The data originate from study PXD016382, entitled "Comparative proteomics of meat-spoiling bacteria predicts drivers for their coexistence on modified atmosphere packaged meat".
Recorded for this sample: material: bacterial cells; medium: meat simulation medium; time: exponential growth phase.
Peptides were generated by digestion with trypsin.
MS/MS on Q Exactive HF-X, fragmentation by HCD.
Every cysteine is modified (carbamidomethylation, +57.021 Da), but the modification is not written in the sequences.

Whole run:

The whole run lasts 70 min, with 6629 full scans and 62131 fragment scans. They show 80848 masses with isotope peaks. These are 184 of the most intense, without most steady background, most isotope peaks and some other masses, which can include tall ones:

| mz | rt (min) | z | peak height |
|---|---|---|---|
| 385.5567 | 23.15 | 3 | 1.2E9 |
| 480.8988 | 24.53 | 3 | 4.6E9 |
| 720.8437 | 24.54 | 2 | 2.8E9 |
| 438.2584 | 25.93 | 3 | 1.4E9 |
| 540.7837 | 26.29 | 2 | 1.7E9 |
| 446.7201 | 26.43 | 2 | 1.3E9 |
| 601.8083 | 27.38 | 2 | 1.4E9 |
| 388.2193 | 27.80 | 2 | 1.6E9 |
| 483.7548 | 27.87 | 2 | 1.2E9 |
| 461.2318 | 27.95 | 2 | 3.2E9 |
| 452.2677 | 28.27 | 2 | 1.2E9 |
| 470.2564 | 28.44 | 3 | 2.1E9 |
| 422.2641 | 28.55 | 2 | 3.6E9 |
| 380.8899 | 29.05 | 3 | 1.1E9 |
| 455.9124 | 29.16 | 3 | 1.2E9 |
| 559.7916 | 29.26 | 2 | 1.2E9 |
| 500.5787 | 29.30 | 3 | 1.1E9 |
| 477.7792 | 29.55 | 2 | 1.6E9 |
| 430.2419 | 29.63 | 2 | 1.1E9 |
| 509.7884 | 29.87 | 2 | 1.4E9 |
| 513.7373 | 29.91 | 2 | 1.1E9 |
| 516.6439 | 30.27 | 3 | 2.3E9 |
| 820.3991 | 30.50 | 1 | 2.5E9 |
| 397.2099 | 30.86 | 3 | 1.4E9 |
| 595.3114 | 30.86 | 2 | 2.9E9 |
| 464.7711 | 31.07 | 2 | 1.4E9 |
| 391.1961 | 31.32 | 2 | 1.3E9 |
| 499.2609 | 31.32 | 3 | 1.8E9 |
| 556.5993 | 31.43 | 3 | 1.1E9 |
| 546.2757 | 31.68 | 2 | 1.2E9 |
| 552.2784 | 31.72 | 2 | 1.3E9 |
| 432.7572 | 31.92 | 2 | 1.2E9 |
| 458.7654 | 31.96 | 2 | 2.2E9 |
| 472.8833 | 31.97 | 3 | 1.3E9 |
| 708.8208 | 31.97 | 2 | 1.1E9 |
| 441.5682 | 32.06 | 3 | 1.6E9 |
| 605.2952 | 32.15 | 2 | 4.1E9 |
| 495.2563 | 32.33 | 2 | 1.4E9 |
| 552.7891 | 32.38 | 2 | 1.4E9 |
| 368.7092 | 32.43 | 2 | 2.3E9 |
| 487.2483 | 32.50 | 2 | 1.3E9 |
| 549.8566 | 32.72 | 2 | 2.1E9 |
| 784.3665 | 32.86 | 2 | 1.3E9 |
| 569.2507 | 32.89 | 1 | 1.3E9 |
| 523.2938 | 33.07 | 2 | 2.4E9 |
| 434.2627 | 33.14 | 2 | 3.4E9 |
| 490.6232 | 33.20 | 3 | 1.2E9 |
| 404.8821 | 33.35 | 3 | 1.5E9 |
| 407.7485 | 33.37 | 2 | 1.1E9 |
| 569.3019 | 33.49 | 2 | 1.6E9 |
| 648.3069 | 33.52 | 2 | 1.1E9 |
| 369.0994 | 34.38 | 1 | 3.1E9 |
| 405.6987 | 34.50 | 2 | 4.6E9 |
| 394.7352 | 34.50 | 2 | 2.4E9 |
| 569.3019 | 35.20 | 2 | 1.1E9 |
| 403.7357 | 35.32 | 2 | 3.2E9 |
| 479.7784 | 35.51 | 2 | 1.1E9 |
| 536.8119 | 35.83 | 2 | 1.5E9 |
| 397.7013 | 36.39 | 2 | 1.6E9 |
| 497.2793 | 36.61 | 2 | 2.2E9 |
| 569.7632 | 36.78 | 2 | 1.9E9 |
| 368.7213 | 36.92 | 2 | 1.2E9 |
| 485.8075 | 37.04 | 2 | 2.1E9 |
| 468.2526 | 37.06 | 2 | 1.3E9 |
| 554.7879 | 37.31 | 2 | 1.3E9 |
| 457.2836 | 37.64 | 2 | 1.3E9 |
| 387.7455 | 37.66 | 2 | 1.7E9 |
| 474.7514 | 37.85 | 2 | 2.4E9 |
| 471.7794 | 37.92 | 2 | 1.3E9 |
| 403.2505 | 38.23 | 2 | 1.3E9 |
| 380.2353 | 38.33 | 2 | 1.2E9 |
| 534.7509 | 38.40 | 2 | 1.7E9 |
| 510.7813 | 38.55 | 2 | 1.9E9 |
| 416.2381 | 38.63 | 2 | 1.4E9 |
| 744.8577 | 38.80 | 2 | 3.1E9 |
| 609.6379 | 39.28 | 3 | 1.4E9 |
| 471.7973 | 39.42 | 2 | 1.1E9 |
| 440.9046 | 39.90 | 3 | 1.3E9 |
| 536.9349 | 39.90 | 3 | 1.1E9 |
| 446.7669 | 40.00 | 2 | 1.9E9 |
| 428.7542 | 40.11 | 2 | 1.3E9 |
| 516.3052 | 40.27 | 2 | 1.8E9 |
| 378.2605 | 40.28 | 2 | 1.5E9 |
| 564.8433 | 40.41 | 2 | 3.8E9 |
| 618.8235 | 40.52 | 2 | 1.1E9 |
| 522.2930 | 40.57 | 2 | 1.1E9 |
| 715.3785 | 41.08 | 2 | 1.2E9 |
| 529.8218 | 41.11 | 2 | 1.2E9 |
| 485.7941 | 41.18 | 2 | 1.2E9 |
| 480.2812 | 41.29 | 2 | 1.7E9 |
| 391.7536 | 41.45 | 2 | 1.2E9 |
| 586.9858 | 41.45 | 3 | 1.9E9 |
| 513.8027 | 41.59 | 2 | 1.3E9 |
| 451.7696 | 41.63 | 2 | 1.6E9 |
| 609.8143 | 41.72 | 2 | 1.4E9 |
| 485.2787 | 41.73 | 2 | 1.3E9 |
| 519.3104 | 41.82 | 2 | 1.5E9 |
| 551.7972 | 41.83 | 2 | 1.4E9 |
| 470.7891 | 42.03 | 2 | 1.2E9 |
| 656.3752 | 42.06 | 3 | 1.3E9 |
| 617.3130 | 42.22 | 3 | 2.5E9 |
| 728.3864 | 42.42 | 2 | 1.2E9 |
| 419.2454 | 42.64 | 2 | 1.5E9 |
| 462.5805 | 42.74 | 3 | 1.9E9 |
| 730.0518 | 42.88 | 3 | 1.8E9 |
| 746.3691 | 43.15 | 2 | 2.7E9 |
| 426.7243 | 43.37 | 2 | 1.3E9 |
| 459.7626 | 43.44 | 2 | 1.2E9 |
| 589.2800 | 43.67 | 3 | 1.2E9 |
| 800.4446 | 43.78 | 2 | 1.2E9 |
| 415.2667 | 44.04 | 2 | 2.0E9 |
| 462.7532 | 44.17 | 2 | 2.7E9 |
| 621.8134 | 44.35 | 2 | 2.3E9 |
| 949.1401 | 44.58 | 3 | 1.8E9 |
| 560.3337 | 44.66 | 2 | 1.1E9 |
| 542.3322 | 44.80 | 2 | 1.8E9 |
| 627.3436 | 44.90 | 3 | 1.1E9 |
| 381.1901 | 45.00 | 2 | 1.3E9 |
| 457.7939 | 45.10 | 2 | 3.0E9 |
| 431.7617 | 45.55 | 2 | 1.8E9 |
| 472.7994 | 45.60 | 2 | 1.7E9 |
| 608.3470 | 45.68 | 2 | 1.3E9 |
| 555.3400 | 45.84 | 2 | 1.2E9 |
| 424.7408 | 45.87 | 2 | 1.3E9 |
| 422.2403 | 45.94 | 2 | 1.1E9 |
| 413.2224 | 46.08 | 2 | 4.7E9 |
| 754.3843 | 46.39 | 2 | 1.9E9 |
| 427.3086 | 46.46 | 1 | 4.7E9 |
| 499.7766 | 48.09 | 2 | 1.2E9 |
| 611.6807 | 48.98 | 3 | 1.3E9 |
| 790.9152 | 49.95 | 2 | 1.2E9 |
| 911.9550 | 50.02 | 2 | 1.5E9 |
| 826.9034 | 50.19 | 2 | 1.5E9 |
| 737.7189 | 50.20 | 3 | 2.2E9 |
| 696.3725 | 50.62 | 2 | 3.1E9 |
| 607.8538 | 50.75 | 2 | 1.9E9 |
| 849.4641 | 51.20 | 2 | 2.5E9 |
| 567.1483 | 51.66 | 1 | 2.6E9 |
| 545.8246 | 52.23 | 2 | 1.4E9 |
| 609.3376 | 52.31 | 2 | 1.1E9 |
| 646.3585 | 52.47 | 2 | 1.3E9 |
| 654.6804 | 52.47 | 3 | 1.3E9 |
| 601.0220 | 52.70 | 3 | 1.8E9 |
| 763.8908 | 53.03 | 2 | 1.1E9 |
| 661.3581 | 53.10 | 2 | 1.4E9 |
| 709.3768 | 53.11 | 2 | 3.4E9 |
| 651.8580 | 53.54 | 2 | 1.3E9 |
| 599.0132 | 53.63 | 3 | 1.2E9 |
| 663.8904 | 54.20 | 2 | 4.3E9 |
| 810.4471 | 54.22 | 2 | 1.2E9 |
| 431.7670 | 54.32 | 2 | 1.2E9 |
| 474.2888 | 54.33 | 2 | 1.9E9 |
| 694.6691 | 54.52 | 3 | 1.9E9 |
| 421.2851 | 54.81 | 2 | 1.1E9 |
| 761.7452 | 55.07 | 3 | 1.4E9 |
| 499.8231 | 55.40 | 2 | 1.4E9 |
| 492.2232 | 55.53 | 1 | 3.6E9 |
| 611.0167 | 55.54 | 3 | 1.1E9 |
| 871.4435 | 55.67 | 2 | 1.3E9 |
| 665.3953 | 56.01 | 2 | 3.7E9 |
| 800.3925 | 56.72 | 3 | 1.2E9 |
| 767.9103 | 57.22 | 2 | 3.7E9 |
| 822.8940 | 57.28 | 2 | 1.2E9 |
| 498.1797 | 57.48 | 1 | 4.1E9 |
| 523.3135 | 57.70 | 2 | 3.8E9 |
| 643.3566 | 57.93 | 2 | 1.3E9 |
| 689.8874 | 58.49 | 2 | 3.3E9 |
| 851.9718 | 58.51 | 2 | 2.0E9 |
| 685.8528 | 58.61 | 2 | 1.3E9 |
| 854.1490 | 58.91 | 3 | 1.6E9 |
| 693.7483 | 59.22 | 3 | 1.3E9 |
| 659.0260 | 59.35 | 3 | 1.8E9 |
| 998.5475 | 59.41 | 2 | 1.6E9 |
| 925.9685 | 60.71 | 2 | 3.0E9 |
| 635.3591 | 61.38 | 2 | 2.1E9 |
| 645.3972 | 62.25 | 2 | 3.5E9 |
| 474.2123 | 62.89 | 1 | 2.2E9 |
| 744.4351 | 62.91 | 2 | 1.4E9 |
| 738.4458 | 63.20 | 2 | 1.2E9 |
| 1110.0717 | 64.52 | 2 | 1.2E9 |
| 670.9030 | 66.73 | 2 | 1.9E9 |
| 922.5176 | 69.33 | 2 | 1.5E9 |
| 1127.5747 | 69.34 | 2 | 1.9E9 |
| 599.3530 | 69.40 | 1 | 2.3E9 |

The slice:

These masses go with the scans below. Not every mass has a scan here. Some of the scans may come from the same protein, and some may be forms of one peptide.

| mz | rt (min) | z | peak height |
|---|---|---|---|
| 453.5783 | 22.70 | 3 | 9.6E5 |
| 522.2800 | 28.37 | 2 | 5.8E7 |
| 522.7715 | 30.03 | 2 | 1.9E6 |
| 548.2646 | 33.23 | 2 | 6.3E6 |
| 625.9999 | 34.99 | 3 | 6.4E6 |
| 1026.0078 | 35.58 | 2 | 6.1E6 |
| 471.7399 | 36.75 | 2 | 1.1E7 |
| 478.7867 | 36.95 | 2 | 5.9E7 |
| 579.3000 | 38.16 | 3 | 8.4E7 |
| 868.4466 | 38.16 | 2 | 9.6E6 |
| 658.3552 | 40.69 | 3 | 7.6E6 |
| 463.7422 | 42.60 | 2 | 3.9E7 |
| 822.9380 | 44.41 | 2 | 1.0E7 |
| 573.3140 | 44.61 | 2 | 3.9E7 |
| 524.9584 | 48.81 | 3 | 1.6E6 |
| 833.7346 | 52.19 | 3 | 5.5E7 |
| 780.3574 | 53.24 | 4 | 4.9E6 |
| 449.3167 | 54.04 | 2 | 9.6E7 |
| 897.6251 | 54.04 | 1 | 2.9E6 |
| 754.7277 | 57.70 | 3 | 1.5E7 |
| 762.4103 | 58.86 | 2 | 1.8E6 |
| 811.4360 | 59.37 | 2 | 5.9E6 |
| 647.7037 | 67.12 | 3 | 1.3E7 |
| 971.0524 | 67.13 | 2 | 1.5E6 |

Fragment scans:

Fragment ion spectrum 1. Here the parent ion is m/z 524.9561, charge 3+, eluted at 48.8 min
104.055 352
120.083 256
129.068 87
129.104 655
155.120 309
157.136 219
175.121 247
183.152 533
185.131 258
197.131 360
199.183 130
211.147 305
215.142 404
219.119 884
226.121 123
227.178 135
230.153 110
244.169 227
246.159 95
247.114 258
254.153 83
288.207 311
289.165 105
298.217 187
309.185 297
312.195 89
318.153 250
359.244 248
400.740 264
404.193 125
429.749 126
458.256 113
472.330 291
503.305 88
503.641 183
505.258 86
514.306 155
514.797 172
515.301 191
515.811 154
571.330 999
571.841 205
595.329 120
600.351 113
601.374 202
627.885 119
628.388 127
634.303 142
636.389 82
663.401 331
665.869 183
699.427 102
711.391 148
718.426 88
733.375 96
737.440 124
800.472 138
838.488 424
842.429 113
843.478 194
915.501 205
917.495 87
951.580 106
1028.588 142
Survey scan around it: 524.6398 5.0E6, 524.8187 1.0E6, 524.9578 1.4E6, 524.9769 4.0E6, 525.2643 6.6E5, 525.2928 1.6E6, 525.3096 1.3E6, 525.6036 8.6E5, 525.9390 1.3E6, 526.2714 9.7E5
Proposed sequence: EIMDKINQEILAR - 90%
Source protein: Anaerobic ribonucleoside-triphosphate reductase (nrdD, A0AAW9K2U6)
Peak annotations:
imm. M: 104.055
y1: 175.121
a2: 215.142
y2: 246.159
y3: 359.244
y4: 472.330
y10^2: 600.351
y5: 601.374
y11^2: 665.869
y7: 843.478

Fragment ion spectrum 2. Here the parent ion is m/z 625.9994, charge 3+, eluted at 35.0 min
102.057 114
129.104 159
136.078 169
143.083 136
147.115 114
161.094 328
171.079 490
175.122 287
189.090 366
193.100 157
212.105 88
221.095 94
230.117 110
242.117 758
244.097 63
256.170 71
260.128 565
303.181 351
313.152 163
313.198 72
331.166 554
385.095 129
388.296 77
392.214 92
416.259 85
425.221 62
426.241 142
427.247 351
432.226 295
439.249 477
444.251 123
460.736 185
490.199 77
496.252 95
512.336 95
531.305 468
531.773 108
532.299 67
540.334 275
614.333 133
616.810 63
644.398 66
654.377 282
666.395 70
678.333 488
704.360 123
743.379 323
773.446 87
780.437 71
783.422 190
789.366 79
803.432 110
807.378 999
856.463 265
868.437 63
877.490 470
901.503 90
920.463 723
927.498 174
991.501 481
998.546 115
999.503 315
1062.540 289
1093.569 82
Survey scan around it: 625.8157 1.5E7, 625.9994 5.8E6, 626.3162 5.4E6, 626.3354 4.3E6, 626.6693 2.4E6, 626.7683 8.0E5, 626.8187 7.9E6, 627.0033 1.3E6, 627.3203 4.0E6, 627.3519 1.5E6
Proposed sequence: RGVNLNETDPNYDLKK - 99%
Source protein: Anaerobic ribonucleoside-triphosphate reductase (nrdD, A0AAW9K2U6)
Peak annotations:
imm. E: 102.057
y1-18: 129.104
imm. Y: 136.078
y1: 147.115
y3: 388.296
b7^2: 392.214
b4: 427.247
y7^2: 439.249
DPNY internal: 490.199
a5: 512.336
b5: 540.334
b6: 654.377
y5: 666.395
b12-18^2: 678.333
y6: 780.437
b7: 783.422
y7: 877.490
b9: 999.503
y9: 1093.569
Likely also present: TSAALEM[Oxidation]VEQR, charge 2, m/z 625.82; its peaks: y1 175.122, b2 189.090, b3 260.128, y2 303.181, b4 331.166, y3 432.226, b5 444.251, y6 807.378, y7 920.463, y8 991.501, y9 1062.540

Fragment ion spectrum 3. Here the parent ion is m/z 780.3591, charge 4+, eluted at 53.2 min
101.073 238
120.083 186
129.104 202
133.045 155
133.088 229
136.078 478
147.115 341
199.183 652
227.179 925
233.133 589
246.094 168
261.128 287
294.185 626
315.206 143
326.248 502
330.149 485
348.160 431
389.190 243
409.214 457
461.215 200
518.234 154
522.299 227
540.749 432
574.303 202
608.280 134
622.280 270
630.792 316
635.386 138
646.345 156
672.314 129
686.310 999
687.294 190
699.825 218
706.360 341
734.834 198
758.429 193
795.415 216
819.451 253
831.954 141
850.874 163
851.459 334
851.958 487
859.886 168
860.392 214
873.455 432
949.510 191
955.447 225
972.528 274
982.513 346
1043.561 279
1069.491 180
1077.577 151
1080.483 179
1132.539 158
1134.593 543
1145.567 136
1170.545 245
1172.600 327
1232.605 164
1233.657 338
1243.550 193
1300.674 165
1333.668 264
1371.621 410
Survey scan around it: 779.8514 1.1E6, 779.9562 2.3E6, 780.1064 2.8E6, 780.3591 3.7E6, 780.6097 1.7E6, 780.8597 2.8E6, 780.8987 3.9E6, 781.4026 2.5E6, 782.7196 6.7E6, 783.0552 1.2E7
Proposed sequence: GEIHYHDLDYQPYSPMTNCCLIDFK at M+2 - 99%
Source protein: Anaerobic ribonucleoside-triphosphate reductase (nrdD, A0AAW9K2U6)
Peak annotations:
imm. Q: 101.073
imm. F: 120.083
y1-18: 129.104
imm. C(cam): 133.045
imm. Y: 136.078
y1: 147.115
y2: 294.185
PYS-18 internal: 330.149
PYS internal: 348.160
YQP internal: 389.190
y3: 409.214
y4: 522.299
b9^2: 540.749
b10^2: 622.280
y5: 635.386
b11^2: 686.310
y11^2: 699.825
b12^2: 734.834
y6: 795.415
b14-18^2: 850.874
b14^2: 859.886
b14^2 isotope: 860.392
y7: 955.447
y8: 1069.491
b9: 1080.483
y9: 1170.545
b10: 1243.550
b11: 1371.621

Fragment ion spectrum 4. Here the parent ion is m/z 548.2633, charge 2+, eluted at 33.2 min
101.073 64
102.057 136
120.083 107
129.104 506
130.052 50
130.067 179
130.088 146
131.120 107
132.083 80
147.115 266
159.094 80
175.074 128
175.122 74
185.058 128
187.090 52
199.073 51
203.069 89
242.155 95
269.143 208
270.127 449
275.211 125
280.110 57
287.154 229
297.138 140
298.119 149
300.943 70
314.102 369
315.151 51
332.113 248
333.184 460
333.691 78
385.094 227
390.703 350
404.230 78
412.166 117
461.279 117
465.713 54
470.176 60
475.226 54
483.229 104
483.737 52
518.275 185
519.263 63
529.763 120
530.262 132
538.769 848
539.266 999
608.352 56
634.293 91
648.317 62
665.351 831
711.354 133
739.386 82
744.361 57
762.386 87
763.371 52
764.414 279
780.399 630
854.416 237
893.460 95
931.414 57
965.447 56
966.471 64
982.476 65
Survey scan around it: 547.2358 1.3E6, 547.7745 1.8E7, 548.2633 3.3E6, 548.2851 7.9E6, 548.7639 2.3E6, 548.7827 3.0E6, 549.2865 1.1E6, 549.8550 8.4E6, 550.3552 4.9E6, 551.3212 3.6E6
Proposed sequence: DSEVFNTQR - 99%
Source protein: Anaerobic ribonucleoside-triphosphate reductase (nrdD, A0AAW9K2U6)
Peak annotations:
imm. Q: 101.073
imm. E: 102.057
imm. F: 120.083
a2: 175.074
y1: 175.122
b2-18: 185.058
b2: 203.069
b3-18: 314.102
b3: 332.113
y3: 404.230
y4: 518.275
y5-17: 648.317
y5: 665.351
y6: 764.414
y7: 893.460

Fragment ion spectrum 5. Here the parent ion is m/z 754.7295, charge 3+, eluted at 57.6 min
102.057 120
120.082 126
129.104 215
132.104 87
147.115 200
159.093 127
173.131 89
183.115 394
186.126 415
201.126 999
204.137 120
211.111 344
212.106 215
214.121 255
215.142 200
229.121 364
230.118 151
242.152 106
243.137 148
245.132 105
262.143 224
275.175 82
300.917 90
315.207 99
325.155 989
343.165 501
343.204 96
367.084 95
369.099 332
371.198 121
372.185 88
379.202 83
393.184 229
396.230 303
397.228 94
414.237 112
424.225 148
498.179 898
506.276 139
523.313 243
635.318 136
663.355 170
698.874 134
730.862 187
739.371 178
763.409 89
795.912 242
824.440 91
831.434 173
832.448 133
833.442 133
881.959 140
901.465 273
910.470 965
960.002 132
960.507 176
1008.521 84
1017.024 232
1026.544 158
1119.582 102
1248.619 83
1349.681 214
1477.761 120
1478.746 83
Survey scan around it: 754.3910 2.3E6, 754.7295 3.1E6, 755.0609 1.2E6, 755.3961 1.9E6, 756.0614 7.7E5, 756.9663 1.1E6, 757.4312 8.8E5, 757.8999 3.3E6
Proposed sequence: EVNVGTAIQTENEIKEIMDK at M+1 - 99%
Source protein: Anaerobic ribonucleoside-triphosphate reductase (nrdD, A0AAW9K2U6)
Peak annotations:
a1: 102.057
y1-18: 129.104
y1: 147.115
VN-28 internal: 186.126
a2: 201.126
b2-18: 211.111
QT-18 internal: 212.106
VN internal: 214.121
EI-28 internal: 215.142
b2: 229.121
QT internal: 230.118
IQ internal: 242.152
EI internal: 243.137
y2: 262.143
b3-18: 325.155
b3: 343.165
IQT internal: 343.204
y3: 393.184
TAIQ internal: 414.237
b4-18: 424.225
y4: 506.276
y5: 635.318
y12-17^2: 730.862
y12^2: 739.371
y6: 763.409
y13^2: 795.912
y14^2: 831.434
y15^2: 881.959
y16-18^2: 901.465
y16^2: 910.470
y17^2: 960.002
y17^2 isotope: 960.507
y18-17^2: 1008.521
y18^2: 1017.024
y9: 1119.582
y10: 1248.619
y11: 1349.681

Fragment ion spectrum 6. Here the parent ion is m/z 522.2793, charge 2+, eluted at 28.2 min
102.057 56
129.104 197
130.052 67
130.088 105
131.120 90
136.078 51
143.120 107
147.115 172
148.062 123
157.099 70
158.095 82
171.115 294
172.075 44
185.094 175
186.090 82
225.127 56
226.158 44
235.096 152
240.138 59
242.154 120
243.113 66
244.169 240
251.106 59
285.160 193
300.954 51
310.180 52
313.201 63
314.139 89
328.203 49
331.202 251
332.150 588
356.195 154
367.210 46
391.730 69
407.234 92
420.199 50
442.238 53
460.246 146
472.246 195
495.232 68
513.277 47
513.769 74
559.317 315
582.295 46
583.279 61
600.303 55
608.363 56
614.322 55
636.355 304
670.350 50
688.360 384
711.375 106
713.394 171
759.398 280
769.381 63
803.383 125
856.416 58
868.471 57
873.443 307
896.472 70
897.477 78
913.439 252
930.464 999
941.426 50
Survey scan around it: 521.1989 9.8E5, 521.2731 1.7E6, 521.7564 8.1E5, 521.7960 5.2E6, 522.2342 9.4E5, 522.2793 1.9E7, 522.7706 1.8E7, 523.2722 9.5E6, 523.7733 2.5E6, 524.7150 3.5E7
Proposed sequence: IGNAEVESPK - 99%
Source protein: Anaerobic ribonucleoside-triphosphate reductase (nrdD, A0AAW9K2U6)
Peak annotations:
imm. E: 102.057
y1-18: 129.104
y1-17: 130.088
a2: 143.120
y1: 147.115
NA-28 internal: 158.095
b2: 171.115
GN internal: 172.075
SP internal: 185.094
NA internal: 186.090
y2-18: 226.158
GNA internal: 243.113
y2: 244.169
b3: 285.160
ESP internal: 314.139
a4: 328.203
y3: 331.202
b4: 356.195
y4-18: 442.238
y4: 460.246
precursor-18^2: 513.277
precursor-17^2: 513.769
y5: 559.317
y6-18: 670.350
y6: 688.360
y7: 759.398
y8-17: 856.416
y8: 873.443
y9-17: 913.439
y9: 930.464
Likely also present: GVRPPEPYK, charge 2, m/z 521.79; its peaks: b2 157.099, y2 310.180, b3 313.201, y3 407.234, b6 636.355, b8 896.472

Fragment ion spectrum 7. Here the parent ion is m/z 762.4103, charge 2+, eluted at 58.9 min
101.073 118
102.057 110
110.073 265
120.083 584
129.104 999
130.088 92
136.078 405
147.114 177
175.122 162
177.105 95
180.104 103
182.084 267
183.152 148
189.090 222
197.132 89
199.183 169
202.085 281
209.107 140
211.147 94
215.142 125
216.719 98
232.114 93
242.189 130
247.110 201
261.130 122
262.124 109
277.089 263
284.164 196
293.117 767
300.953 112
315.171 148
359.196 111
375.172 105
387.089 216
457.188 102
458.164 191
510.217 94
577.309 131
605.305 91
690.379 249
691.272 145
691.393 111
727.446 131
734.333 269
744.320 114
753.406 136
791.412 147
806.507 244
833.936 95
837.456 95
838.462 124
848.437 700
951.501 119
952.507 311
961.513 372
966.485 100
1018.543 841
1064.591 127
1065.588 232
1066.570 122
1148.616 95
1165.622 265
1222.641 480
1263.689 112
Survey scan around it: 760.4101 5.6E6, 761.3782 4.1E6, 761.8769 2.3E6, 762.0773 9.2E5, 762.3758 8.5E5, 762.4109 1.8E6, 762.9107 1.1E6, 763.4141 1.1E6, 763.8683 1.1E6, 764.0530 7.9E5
Proposed sequence: TSLGFGLGTSWIER - 99%
Source protein: Anaerobic ribonucleoside-triphosphate reductase (nrdD, A0AAW9K2U6)
Peak annotations:
imm. E: 102.057
imm. F: 120.083
y1: 175.122
b2: 189.090
GFG internal: 262.124
b3-18: 284.164
b4: 359.196
TSW internal: 375.172
precursor-18^2: 753.406
y6: 791.412
y7: 848.437
y8: 961.513
y9: 1018.543
y10: 1165.622
y11: 1222.641

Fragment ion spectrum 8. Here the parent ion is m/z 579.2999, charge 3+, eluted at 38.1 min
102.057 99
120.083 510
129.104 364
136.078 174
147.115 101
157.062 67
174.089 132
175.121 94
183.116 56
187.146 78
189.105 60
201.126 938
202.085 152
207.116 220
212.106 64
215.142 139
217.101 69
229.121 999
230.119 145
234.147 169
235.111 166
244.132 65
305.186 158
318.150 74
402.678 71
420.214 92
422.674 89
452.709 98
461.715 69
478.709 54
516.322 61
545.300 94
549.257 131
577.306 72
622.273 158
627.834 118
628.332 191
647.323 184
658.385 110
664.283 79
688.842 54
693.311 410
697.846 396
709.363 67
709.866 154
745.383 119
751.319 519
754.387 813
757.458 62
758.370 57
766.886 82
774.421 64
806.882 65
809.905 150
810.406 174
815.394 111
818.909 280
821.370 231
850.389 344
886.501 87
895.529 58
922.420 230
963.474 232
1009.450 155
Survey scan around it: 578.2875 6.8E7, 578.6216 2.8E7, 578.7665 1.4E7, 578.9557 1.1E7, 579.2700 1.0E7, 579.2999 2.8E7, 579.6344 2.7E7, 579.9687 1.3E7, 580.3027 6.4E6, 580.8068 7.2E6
Proposed sequence: VELTSDKLVSDEDASK - 99%
Source protein: Anaerobic ribonucleoside-triphosphate reductase (nrdD, A0AAW9K2U6)
Peak annotations:
imm. E: 102.057
y1-18: 129.104
y1: 147.115
LT-28 internal: 187.146
a2: 201.126
LT internal: 215.142
b2: 229.121
y2: 234.147
DK internal: 244.132
y3: 305.186
y4: 420.214
y5: 549.257
y12^2: 647.323
y6: 664.283
y13-18^2: 688.842
y13^2: 697.846
y14-18^2: 745.383
y7: 751.319
y14^2: 754.387
y15-18^2: 809.905
y15-18^2 isotope: 810.406
y15^2: 818.909
y8: 850.389
b8: 886.501
y9: 963.474

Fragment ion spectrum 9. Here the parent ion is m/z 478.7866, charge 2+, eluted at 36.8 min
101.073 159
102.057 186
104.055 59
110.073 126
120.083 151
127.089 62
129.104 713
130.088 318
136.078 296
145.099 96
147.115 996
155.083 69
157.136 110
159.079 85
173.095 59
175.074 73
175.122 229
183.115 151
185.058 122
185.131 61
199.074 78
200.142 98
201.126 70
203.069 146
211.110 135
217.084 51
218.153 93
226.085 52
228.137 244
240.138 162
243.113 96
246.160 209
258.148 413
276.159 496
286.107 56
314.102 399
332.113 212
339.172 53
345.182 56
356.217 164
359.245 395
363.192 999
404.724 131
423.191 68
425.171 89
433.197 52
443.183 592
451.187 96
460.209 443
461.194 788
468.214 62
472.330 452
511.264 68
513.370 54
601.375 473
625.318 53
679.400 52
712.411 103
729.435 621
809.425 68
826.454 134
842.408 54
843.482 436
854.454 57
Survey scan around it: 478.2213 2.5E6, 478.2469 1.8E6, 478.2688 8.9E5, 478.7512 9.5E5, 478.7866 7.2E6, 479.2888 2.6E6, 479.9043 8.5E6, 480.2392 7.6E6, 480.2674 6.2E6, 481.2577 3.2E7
Relative to scan 1, the neutral mass is about 616.29 Da lighter. The peaks in common include scan 1's y1, y2, y3, y4, y5 and y7.
Proposed sequence: INQEILAR - 99%
Source protein: Anaerobic ribonucleoside-triphosphate reductase (nrdD, A0AAW9K2U6)
Peak annotations:
imm. Q: 101.073
imm. E: 102.057
y1: 175.122
a2: 200.142
b2-17: 211.110
b2: 228.137
y2: 246.160
b3-17: 339.172
y6-18^2: 356.217
y3: 359.245
b4-17: 468.214
y4: 472.330
y5: 601.375
y6-17: 712.411
y6: 729.435
y7-17: 826.454
y7: 843.482

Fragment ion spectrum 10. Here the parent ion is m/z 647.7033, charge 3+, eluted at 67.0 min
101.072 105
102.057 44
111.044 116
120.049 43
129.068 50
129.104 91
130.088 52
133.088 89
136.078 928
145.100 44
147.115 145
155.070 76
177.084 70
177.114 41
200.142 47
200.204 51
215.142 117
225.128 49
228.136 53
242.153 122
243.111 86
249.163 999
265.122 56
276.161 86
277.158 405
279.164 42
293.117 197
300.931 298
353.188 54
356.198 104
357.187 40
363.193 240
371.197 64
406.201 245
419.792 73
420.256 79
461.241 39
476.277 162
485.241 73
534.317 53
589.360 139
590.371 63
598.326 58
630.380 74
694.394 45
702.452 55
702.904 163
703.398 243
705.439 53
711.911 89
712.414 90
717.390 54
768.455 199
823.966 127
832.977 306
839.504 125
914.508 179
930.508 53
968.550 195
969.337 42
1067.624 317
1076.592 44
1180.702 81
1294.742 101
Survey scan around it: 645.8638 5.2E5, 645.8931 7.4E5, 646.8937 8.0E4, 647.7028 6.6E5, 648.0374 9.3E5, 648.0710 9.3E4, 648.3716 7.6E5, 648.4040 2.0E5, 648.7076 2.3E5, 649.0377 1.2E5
Proposed sequence: IYEIQNIVEHILLSEK - 99%
Source protein: Anaerobic ribonucleoside-triphosphate reductase (nrdD, A0AAW9K2U6)
Peak annotations:
imm. Q: 101.072
imm. E: 102.057
y1-18: 129.104
y1-17: 130.088
imm. Y: 136.078
y1: 147.115
NI-28 internal: 200.142
NI internal: 228.136
IQ internal: 242.153
QN internal: 243.111
a2: 249.163
YE-28 internal: 265.122
y2: 276.161
b2: 277.158
YE internal: 293.117
EIQ-18 internal: 353.188
IQN internal: 356.198
y3: 363.193
EIQ internal: 371.197
b3: 406.201
y7^2: 420.256
y4: 476.277
EIQN internal: 485.241
y9^2: 534.317
y5: 589.360
y6: 702.452
y12-18^2: 702.904
y12-17^2: 703.398
y12^2: 711.911
y12^2 isotope: 712.414
y13^2: 768.455
y14-18^2: 823.966
y14^2: 832.977
y7: 839.504
y15^2: 914.508
y8: 968.550
y9: 1067.624
y10: 1180.702
y11: 1294.742

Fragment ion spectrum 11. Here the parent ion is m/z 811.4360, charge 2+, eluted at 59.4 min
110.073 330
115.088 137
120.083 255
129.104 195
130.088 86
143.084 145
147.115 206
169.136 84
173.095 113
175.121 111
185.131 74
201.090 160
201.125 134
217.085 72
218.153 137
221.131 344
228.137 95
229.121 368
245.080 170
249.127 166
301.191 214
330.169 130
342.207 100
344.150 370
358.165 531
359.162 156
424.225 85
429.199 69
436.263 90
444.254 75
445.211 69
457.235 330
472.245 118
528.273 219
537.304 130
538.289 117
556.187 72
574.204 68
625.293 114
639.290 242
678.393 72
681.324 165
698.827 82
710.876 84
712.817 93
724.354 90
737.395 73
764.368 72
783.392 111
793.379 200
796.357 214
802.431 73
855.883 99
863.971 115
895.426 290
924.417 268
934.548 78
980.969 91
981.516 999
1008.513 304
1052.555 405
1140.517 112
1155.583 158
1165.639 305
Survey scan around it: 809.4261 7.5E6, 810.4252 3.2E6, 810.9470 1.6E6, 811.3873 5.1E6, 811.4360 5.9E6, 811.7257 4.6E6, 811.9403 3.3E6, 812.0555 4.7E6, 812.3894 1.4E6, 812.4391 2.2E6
Proposed sequence: IDEVLAPFAELNYK - 99%
Source protein: Anaerobic ribonucleoside-triphosphate reductase (nrdD, A0AAW9K2U6)
Peak annotations:
imm. F: 120.083
y1-18: 129.104
y1-17: 130.088
y1: 147.115
a2: 201.125
b2: 229.121
a3: 330.169
EVL internal: 342.207
DEV internal: 344.150
b3: 358.165
y3: 424.225
PFAE internal: 445.211
b4: 457.235
y4: 537.304
y6: 737.395
precursor-18^2: 802.431
y8: 981.516
y9: 1052.555
y10: 1165.639

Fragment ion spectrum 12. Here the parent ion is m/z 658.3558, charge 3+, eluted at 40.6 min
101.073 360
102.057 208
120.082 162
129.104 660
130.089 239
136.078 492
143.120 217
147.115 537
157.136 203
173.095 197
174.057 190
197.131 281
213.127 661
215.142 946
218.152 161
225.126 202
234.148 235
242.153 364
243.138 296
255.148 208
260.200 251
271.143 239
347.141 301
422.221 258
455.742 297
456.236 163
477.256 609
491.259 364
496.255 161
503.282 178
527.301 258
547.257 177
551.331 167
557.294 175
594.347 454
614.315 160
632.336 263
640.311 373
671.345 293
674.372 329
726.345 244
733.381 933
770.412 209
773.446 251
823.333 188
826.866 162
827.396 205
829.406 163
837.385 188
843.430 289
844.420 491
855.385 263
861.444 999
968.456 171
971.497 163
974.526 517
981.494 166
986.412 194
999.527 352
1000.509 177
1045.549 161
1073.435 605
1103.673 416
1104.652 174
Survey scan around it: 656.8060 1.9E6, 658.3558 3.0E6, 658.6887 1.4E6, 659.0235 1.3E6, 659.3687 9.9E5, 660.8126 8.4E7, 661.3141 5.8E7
Proposed sequence: AEKEVNVGTAIQTENEIK - 99%
Source protein: Anaerobic ribonucleoside-triphosphate reductase (nrdD, A0AAW9K2U6)
Peak annotations:
imm. Q: 101.073
imm. E: 102.057
y1-18: 129.104
y1-17: 130.089
y1: 147.115
a2: 173.095
y4-18^2: 243.138
y2: 260.200
NVG internal: 271.143
y7-18^2: 422.221
b9-18^2: 455.742
b9-17^2: 456.236
b10-18^2: 491.259
y4: 503.282
b5: 557.294
y5-18: 614.315
y5: 632.336
b6: 671.345
y6: 733.381
b7: 770.412
y7-18: 843.430
y7-17: 844.420
y7: 861.444
y8: 974.526
b10-18: 981.494
b10: 999.527
y9: 1045.549

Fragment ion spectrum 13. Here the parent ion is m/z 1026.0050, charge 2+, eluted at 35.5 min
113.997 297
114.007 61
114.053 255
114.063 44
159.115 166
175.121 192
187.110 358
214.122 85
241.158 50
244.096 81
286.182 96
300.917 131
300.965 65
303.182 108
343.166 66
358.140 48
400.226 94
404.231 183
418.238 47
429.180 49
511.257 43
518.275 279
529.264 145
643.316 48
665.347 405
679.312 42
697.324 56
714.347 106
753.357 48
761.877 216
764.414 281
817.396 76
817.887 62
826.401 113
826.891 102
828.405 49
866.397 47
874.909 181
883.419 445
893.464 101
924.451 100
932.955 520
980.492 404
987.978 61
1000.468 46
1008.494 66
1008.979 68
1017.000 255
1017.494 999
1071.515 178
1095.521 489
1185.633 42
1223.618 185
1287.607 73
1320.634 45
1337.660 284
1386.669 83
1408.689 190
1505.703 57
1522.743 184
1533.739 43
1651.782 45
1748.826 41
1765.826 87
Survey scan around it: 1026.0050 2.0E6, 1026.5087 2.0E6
Against scan 4, the neutral mass is about 955.48 Da heavier. Shared peaks include that scan's y1, y3, y4, y5, y6 and y7. Shifted by that mass: that scan's b3 to 1287.607 (b12 here).
Proposed sequence: SVVNENANKDSEVFNTQR - 99%
Source protein: Anaerobic ribonucleoside-triphosphate reductase (nrdD, A0AAW9K2U6)
Peak annotations:
a2: 159.115
y1: 175.121
b2: 187.110
VN internal: 214.122
NE internal: 244.096
b3: 286.182
y2: 303.182
VNE internal: 343.166
NEN internal: 358.140
b4: 400.226
y3: 404.231
NENA internal: 429.180
b5-18: 511.257
y4: 518.275
b5: 529.264
b6: 643.316
y5: 665.347
b7-17: 697.324
b7: 714.347
y13-17^2: 753.357
y13^2: 761.877
y6: 764.414
y14-18^2: 817.396
y14-17^2: 817.887
y14^2: 826.401
b8: 828.405
b16-17^2: 866.397
b16^2: 874.909
y15^2: 883.419
y7: 893.464
y16-17^2: 924.451
y16^2: 932.955
y8: 980.492
precursor-18^2: 1017.000
precursor-17^2: 1017.494
b10: 1071.515
y9: 1095.521
y10: 1223.618
b12: 1287.607
y11-17: 1320.634
y11: 1337.660
b13: 1386.669
y12: 1408.689
y13-17: 1505.703
y13: 1522.743
b14: 1533.739
y14: 1651.782
b16: 1748.826
y15: 1765.826

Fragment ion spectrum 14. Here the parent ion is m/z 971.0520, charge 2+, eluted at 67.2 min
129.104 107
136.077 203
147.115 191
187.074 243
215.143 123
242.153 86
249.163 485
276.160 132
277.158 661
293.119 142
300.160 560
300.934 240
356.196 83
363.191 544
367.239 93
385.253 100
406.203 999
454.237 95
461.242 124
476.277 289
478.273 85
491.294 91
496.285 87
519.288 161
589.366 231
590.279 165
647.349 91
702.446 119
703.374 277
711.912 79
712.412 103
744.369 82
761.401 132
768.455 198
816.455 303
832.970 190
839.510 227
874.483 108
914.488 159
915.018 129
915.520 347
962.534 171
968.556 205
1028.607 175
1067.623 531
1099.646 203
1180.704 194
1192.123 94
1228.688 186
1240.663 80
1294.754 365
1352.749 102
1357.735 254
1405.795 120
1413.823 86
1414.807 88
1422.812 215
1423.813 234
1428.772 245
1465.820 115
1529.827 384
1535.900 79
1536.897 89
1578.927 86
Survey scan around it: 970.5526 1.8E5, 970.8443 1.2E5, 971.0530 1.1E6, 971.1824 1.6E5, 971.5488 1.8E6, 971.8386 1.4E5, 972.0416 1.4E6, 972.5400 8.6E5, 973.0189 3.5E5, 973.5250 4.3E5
Same neutral mass as scan 10, in a different charge state and at about the same time. The peaks in common include that scan's y7, y8, y9, y10, y11, y12^2, y13^2 and y14^2.
Proposed sequence: IYEIQNIVEHILLSEK - 99%
Source protein: Anaerobic ribonucleoside-triphosphate reductase (nrdD, A0AAW9K2U6)
Peak annotations:
y1-18: 129.104
imm. Y: 136.077
y1: 147.115
IQ internal: 242.153
a2: 249.163
y2: 276.160
b2: 277.158
YE internal: 293.119
IQN internal: 356.196
y3: 363.191
b3: 406.203
y4: 476.277
a4: 491.294
b4: 519.288
y5: 589.366
b5: 647.349
y6: 702.446
y12^2: 711.912
y12^2 isotope: 712.412
b6-17: 744.369
b6: 761.401
y13^2: 768.455
y14^2: 832.970
y7: 839.510
b7: 874.483
precursor-17^2: 962.534
y8: 968.556
y9: 1067.623
y10: 1180.704
y11: 1294.754
b11: 1352.749
y12-17: 1405.795
y12: 1422.812
y12 isotope: 1423.813
b12: 1465.820
y13: 1535.900
y13 isotope: 1536.897
b13: 1578.927
Likely also present: EGLITAEEALVLLENEAK, charge 2, m/z 971.54; its peaks: b2 187.074, b3 300.160, y4 461.242, y6 703.374, y7 816.455, y8 915.520, y9 1028.607, y10 1099.646, y11 1228.688, y12 1357.735, y13 1428.772, y14 1529.827

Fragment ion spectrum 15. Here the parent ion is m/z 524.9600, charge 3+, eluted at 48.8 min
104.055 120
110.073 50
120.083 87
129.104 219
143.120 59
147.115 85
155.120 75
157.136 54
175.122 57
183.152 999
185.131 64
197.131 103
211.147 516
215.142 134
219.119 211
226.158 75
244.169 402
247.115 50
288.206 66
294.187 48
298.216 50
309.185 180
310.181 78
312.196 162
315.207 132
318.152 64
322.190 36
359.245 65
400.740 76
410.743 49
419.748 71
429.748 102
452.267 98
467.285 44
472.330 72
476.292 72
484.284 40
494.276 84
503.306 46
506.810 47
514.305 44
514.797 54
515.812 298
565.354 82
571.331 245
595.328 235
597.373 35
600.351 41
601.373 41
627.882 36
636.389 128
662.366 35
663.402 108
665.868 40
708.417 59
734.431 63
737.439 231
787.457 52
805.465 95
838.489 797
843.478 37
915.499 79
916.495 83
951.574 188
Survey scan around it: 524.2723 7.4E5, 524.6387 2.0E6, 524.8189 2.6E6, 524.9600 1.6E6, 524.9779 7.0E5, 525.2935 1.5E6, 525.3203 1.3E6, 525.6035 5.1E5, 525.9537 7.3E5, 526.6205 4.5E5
Same precursor as scan 1 and at about the same time. Shared peaks include that scan's y1, y3, y4, y5, y7, y10^2 and y11^2.
Proposed sequence: EIMDKINQEILAR - 90%
Source protein: Anaerobic ribonucleoside-triphosphate reductase (nrdD, A0AAW9K2U6)
Peak annotations:
imm. M: 104.055
y1: 175.122
a2: 215.142
y3: 359.245
y4: 472.330
y10^2: 600.351
y5: 601.373
y11^2: 665.868
y7: 843.478

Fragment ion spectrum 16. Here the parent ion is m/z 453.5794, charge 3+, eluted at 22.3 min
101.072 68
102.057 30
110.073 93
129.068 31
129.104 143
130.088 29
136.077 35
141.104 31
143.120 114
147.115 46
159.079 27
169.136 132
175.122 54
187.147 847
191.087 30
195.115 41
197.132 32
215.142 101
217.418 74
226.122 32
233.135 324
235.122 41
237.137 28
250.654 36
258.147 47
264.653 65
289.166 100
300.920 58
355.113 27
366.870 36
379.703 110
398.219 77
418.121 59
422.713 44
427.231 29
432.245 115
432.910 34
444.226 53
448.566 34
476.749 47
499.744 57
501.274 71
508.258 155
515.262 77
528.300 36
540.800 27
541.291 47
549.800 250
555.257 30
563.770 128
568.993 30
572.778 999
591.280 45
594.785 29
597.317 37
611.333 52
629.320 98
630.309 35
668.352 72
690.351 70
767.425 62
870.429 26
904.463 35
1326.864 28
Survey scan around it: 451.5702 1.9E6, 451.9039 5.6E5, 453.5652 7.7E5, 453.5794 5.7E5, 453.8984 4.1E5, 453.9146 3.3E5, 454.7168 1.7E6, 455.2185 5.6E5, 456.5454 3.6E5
Proposed sequence: M[Oxidation]LPPHVANAHQK - 99%
Source protein: Anaerobic ribonucleoside-triphosphate reductase (nrdD, A0AAW9K2U6)
Peak annotations:
imm. Q: 101.072
imm. H: 110.073
y1-18: 129.104
y1-17: 130.088
y1: 147.115
b2-64: 197.132
a2: 233.135
y2-17: 258.147
y10^3: 366.870
precursor-64^3: 432.245
y9^2: 501.274
b5-64: 528.300
y10-17^2: 541.291
y10^2: 549.800
y5: 597.317
y6: 668.352
y7: 767.425

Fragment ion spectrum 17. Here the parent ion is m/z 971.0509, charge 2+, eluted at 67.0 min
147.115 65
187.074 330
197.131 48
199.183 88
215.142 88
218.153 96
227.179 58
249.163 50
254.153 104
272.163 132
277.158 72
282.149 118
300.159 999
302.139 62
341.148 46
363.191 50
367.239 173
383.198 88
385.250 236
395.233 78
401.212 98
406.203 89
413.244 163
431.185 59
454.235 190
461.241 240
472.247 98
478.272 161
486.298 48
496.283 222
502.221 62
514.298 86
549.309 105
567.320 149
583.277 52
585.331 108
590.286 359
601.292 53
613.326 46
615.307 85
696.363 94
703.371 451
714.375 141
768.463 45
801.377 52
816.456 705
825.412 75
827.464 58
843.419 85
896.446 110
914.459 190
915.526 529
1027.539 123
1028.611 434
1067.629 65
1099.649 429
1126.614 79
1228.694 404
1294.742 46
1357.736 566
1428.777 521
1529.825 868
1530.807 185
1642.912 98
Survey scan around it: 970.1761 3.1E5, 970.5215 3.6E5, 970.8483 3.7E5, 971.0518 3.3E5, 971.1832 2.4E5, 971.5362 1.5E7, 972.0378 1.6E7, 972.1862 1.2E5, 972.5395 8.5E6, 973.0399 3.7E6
The same neutral mass as scan 10, at another charge and at about the same time. Recurring here: that scan's b2, b3, y1, y3, y9 and y11.
Proposed sequence: IYEIQNIVEHILLSEK - 90%
Source protein: Anaerobic ribonucleoside-triphosphate reductase (nrdD, A0AAW9K2U6)
Peak annotations:
y1: 147.115
a2: 249.163
b2: 277.158
y3: 363.191
b3: 406.203
y9: 1067.629
y11: 1294.742
Likely also present: EGLITAEEALVLLENEAK, charge 2, m/z 971.54; its peaks: b2 187.074, y2 218.153, b3 300.159, b4 413.244, y4 461.241, b6 585.331, y5 590.286, y6 703.371, b7 714.375, y7 816.456, b8 843.419, b9 914.459, y8 915.526, b10 1027.539, y9 1028.611, y10 1099.649, b11 1126.614, y11 1228.694, y12 1357.736, y13 1428.777, y14 1529.825, y15 1642.912

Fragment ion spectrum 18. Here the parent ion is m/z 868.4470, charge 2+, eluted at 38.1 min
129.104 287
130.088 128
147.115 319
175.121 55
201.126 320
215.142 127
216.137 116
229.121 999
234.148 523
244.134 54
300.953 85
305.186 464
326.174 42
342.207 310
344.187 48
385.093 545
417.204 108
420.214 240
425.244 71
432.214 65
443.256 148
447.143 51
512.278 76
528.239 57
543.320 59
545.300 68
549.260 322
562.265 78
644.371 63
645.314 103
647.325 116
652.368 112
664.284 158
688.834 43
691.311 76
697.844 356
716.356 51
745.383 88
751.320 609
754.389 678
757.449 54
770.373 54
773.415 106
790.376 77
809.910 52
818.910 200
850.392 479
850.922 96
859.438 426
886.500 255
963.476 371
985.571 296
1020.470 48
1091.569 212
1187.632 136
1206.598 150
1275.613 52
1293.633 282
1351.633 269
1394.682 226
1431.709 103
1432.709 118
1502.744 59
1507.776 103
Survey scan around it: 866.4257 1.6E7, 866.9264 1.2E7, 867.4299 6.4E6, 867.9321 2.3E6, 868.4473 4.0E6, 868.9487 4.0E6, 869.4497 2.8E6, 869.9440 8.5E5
The same neutral mass as scan 8, in a different charge state and at about the same time. Recurring here: scan 8's y6, y7, y8, y9, y12^2, y13^2, y14^2 and y15^2.
Proposed sequence: VELTSDKLVSDEDASK - 99%
Source protein: Anaerobic ribonucleoside-triphosphate reductase (nrdD, A0AAW9K2U6)
Peak annotations:
y1-18: 129.104
y1-17: 130.088
y1: 147.115
a2: 201.126
LT internal: 215.142
y2-18: 216.137
b2: 229.121
y2: 234.148
DK internal: 244.134
y3: 305.186
ELT-18 internal: 326.174
b3: 342.207
ELT internal: 344.187
LTSD internal: 417.204
y4: 420.214
b4-18: 425.244
TSDK internal: 432.214
b4: 443.256
SDED internal: 447.143
b5-18: 512.278
y5: 549.260
b6: 645.314
y12^2: 647.325
y6: 664.284
y13-18^2: 688.834
y13^2: 697.844
b13^2: 716.356
y14-18^2: 745.383
y7: 751.320
y14^2: 754.389
b7: 773.415
y15-18^2: 809.910
y15^2: 818.910
y8: 850.392
precursor-18^2: 859.438
b8: 886.500
y9: 963.476
b9: 985.571
y10: 1091.569
b11: 1187.632
y11: 1206.598
y12-18: 1275.613
y12: 1293.633
y13: 1394.682
b13: 1431.709
b13 isotope: 1432.709
b14: 1502.744
y14: 1507.776

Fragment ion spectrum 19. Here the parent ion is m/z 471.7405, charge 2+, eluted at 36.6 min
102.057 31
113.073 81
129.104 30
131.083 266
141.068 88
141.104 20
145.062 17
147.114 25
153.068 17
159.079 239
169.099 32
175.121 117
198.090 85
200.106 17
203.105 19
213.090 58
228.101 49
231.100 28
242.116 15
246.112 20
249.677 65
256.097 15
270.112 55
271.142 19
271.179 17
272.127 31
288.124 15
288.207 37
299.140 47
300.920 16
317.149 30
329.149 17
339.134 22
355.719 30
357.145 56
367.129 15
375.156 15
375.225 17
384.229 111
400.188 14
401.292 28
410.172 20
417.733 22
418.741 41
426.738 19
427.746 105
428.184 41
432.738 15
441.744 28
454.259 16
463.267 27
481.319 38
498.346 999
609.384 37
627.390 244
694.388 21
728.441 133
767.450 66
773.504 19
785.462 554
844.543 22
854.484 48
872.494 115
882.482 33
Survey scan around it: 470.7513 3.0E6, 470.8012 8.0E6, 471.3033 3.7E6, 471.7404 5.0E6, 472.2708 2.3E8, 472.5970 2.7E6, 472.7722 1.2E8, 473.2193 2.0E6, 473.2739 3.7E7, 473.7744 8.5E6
Proposed sequence: TM[Oxidation]LTEGFK - 85%; or other - 15%
Source protein: Anaerobic ribonucleoside-triphosphate reductase (nrdD, A0AAW9K2U6)
Peak annotations:
y1-18: 129.104
y1: 147.114
y6: 694.388

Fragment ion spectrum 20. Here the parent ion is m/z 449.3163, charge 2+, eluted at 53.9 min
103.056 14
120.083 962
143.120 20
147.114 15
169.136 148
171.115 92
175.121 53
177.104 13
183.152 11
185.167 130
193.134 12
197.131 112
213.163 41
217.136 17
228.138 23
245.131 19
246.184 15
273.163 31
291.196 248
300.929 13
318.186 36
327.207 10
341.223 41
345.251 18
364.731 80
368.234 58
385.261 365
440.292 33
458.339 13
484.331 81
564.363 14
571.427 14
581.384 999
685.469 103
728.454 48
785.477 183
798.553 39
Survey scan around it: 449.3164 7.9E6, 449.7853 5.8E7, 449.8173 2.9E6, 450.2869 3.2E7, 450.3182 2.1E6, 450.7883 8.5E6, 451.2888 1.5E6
Proposed sequence: VLNLLVVK - 90%
Source protein: Anaerobic ribonucleoside-triphosphate reductase (nrdD, A0AAW9K2U6)
Peak annotations:
y1: 147.114
a2: 185.167
b2: 213.163
y2: 246.184
b3: 327.207
y3: 345.251
b4: 440.292
y4: 458.339
y5: 571.427
y6: 685.469
y7: 798.553
Likely also present: LGFPVPIR, charge 2, m/z 449.79; its peaks: b2 171.115, y1 175.121, b3 318.186, y3 385.261, y4 484.331, y5 581.384, y6 728.454, y7 785.477

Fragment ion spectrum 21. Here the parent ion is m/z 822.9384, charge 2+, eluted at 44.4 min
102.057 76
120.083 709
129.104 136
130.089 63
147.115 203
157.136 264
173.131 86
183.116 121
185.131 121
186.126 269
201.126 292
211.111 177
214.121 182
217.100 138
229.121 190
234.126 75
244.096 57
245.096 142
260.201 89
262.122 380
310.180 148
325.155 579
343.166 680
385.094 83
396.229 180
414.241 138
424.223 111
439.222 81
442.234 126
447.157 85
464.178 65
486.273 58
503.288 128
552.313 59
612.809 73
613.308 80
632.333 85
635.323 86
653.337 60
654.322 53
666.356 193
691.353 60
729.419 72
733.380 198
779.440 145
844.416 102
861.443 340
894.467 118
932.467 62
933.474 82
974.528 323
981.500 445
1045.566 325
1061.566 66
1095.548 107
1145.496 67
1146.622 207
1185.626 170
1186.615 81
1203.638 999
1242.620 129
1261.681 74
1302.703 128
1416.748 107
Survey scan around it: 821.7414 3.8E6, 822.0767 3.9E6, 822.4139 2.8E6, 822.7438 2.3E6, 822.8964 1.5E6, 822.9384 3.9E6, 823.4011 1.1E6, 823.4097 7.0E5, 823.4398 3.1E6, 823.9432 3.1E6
Compared with scan 12, this peptide measures about 328.18 Da lighter. The peaks in common include scan 12's y1, y2, y4, y5, y6, y7, y8 and y9. Shifted by that mass: scan 12's b6 to 343.166 (b3 here), b7 to 442.234 (b4 here).
Proposed sequence: EVNVGTAIQTENEIK - 99%
Source protein: Anaerobic ribonucleoside-triphosphate reductase (nrdD, A0AAW9K2U6)
Peak annotations:
a1: 102.057
y1-18: 129.104
y1-17: 130.089
y1: 147.115
AI-28 internal: 157.136
AI internal: 185.131
VN-28 internal: 186.126
a2: 201.126
b2-18: 211.111
VN internal: 214.121
b2: 229.121
EN internal: 244.096
y2: 260.201
b3-18: 325.155
b3: 343.166
a4: 414.241
b4-18: 424.223
b4: 442.234
y4: 503.288
y5: 632.333
b7-18: 653.337
b7-17: 654.322
y6: 733.380
y7-17: 844.416
y7: 861.443
y8: 974.528
y9: 1045.566
y10: 1146.622
y11-18: 1185.626
y11-17: 1186.615
y11: 1203.638
y12: 1302.703
y13: 1416.748

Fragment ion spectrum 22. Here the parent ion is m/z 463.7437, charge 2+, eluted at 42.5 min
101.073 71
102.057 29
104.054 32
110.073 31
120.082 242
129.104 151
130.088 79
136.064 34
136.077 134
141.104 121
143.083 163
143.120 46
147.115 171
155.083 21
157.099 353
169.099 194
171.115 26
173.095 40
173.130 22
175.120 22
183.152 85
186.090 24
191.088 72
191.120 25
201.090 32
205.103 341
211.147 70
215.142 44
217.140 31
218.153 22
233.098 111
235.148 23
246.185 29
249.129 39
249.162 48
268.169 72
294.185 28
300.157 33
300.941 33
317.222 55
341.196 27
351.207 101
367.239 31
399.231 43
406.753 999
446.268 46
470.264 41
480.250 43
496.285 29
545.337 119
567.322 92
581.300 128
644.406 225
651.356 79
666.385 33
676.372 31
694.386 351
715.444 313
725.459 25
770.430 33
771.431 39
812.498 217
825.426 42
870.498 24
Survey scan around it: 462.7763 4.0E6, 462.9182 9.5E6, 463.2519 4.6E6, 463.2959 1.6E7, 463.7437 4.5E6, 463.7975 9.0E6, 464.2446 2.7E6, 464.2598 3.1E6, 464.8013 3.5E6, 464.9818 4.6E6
Proposed sequence: TMLTEGFK - 99%
Source protein: Anaerobic ribonucleoside-triphosphate reductase (nrdD, A0AAW9K2U6)
Peak annotations:
imm. E: 102.057
imm. M: 104.054
imm. F: 120.082
y1-18: 129.104
y1-17: 130.088
y1: 147.115
a2: 205.103
b2: 233.098
y2: 294.185
y3: 351.207
y4: 480.250
y5: 581.300
y6-18: 676.372
y6: 694.386
y7: 825.426
Likely also present: IPAVVEAVK, charge 2, m/z 463.30; its peaks: b2 211.147, y2 246.185, y3 317.222, y4 446.268, y5 545.337, y6 644.406, y7 715.444, y8 812.498

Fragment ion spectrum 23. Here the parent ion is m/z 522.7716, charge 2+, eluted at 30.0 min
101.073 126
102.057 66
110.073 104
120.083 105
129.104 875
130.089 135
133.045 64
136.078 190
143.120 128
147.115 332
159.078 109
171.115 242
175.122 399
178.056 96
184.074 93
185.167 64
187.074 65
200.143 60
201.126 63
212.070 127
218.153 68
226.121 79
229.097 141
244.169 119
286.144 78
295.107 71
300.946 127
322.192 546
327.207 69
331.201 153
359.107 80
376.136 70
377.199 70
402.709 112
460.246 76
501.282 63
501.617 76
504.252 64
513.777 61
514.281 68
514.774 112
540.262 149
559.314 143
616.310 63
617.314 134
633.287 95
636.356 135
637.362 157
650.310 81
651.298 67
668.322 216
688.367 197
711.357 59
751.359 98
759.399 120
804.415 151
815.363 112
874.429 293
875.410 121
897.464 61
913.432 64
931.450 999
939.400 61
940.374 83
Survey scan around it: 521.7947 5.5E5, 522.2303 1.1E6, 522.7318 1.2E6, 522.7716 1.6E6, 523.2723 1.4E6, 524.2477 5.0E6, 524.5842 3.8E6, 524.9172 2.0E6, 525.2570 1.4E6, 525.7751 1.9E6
Against scan 6, the neutral mass is about 0.98 Da heavier. Recurring here: that scan's b2, y1, y2, y3, y4, y5, y6 and y7. Shifted by that mass: that scan's b3 to 286.144, y8 to 874.429, y9 to 931.450.
Proposed sequence: IGN[Deamidated]AEVESPK - 99%
Source protein: Anaerobic ribonucleoside-triphosphate reductase (nrdD, A0AAW9K2U6)
Peak annotations:
imm. E: 102.057
y1-18: 129.104
y1-17: 130.089
a2: 143.120
y1: 147.115
b2: 171.115
y2: 244.169
b3: 286.144
y3: 331.201
y4: 460.246
y5: 559.314
y6: 688.367
y7: 759.399
y8: 874.429
y9-18: 913.432
y9: 931.450

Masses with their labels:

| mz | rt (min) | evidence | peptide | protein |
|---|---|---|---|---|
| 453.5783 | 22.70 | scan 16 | M[Oxidation]LPPHVANAHQK | nrdD |
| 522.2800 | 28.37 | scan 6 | IGNAEVESPK | nrdD |
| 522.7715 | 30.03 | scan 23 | IGN[Deamidated]AEVESPK | nrdD |
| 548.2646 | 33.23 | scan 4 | DSEVFNTQR | nrdD |
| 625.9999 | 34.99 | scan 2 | RGVNLNETDPNYDLKK | nrdD |
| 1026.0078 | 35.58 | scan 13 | SVVNENANKDSEVFNTQR | nrdD |
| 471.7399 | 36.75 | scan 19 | TM[Oxidation]LTEGFK | nrdD |
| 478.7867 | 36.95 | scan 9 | INQEILAR | nrdD |
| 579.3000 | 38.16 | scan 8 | VELTSDKLVSDEDASK | nrdD |
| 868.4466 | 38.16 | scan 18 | VELTSDKLVSDEDASK | nrdD |
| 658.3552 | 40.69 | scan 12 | AEKEVNVGTAIQTENEIK | nrdD |
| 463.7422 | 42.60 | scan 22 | TMLTEGFK | nrdD |
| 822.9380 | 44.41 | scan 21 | EVNVGTAIQTENEIK | nrdD |
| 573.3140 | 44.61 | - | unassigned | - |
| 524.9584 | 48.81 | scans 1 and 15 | EIMDKINQEILAR | nrdD |
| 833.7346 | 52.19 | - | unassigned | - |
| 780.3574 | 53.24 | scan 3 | GEIHYHDLDYQPYSPMTNCCLIDFK at M+2 | nrdD |
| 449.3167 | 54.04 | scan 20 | VLNLLVVK | nrdD |
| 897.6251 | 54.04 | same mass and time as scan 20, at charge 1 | VLNLLVVK | nrdD |
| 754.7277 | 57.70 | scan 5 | EVNVGTAIQTENEIKEIMDK at M+1 | nrdD |
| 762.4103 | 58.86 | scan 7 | TSLGFGLGTSWIER | nrdD |
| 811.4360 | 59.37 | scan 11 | IDEVLAPFAELNYK | nrdD |
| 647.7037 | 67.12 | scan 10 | IYEIQNIVEHILLSEK | nrdD |
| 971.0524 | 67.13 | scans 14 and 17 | IYEIQNIVEHILLSEK | nrdD |

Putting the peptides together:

- Scans 1, 2, 3, 4, 5, 6, 7, 8, 9, 10, 11, 12, 13, 14, 15, 16, 17, 18, 19, 20, 21, 22 and 23: 17 peptides of Anaerobic ribonucleoside-triphosphate reductase (nrdD, A0AAW9K2U6). These scans cover residues 2-25, 45-75, 82-97, 135-152, 167-221, 250-263, 315-328 and 360-375 of its 730 residues.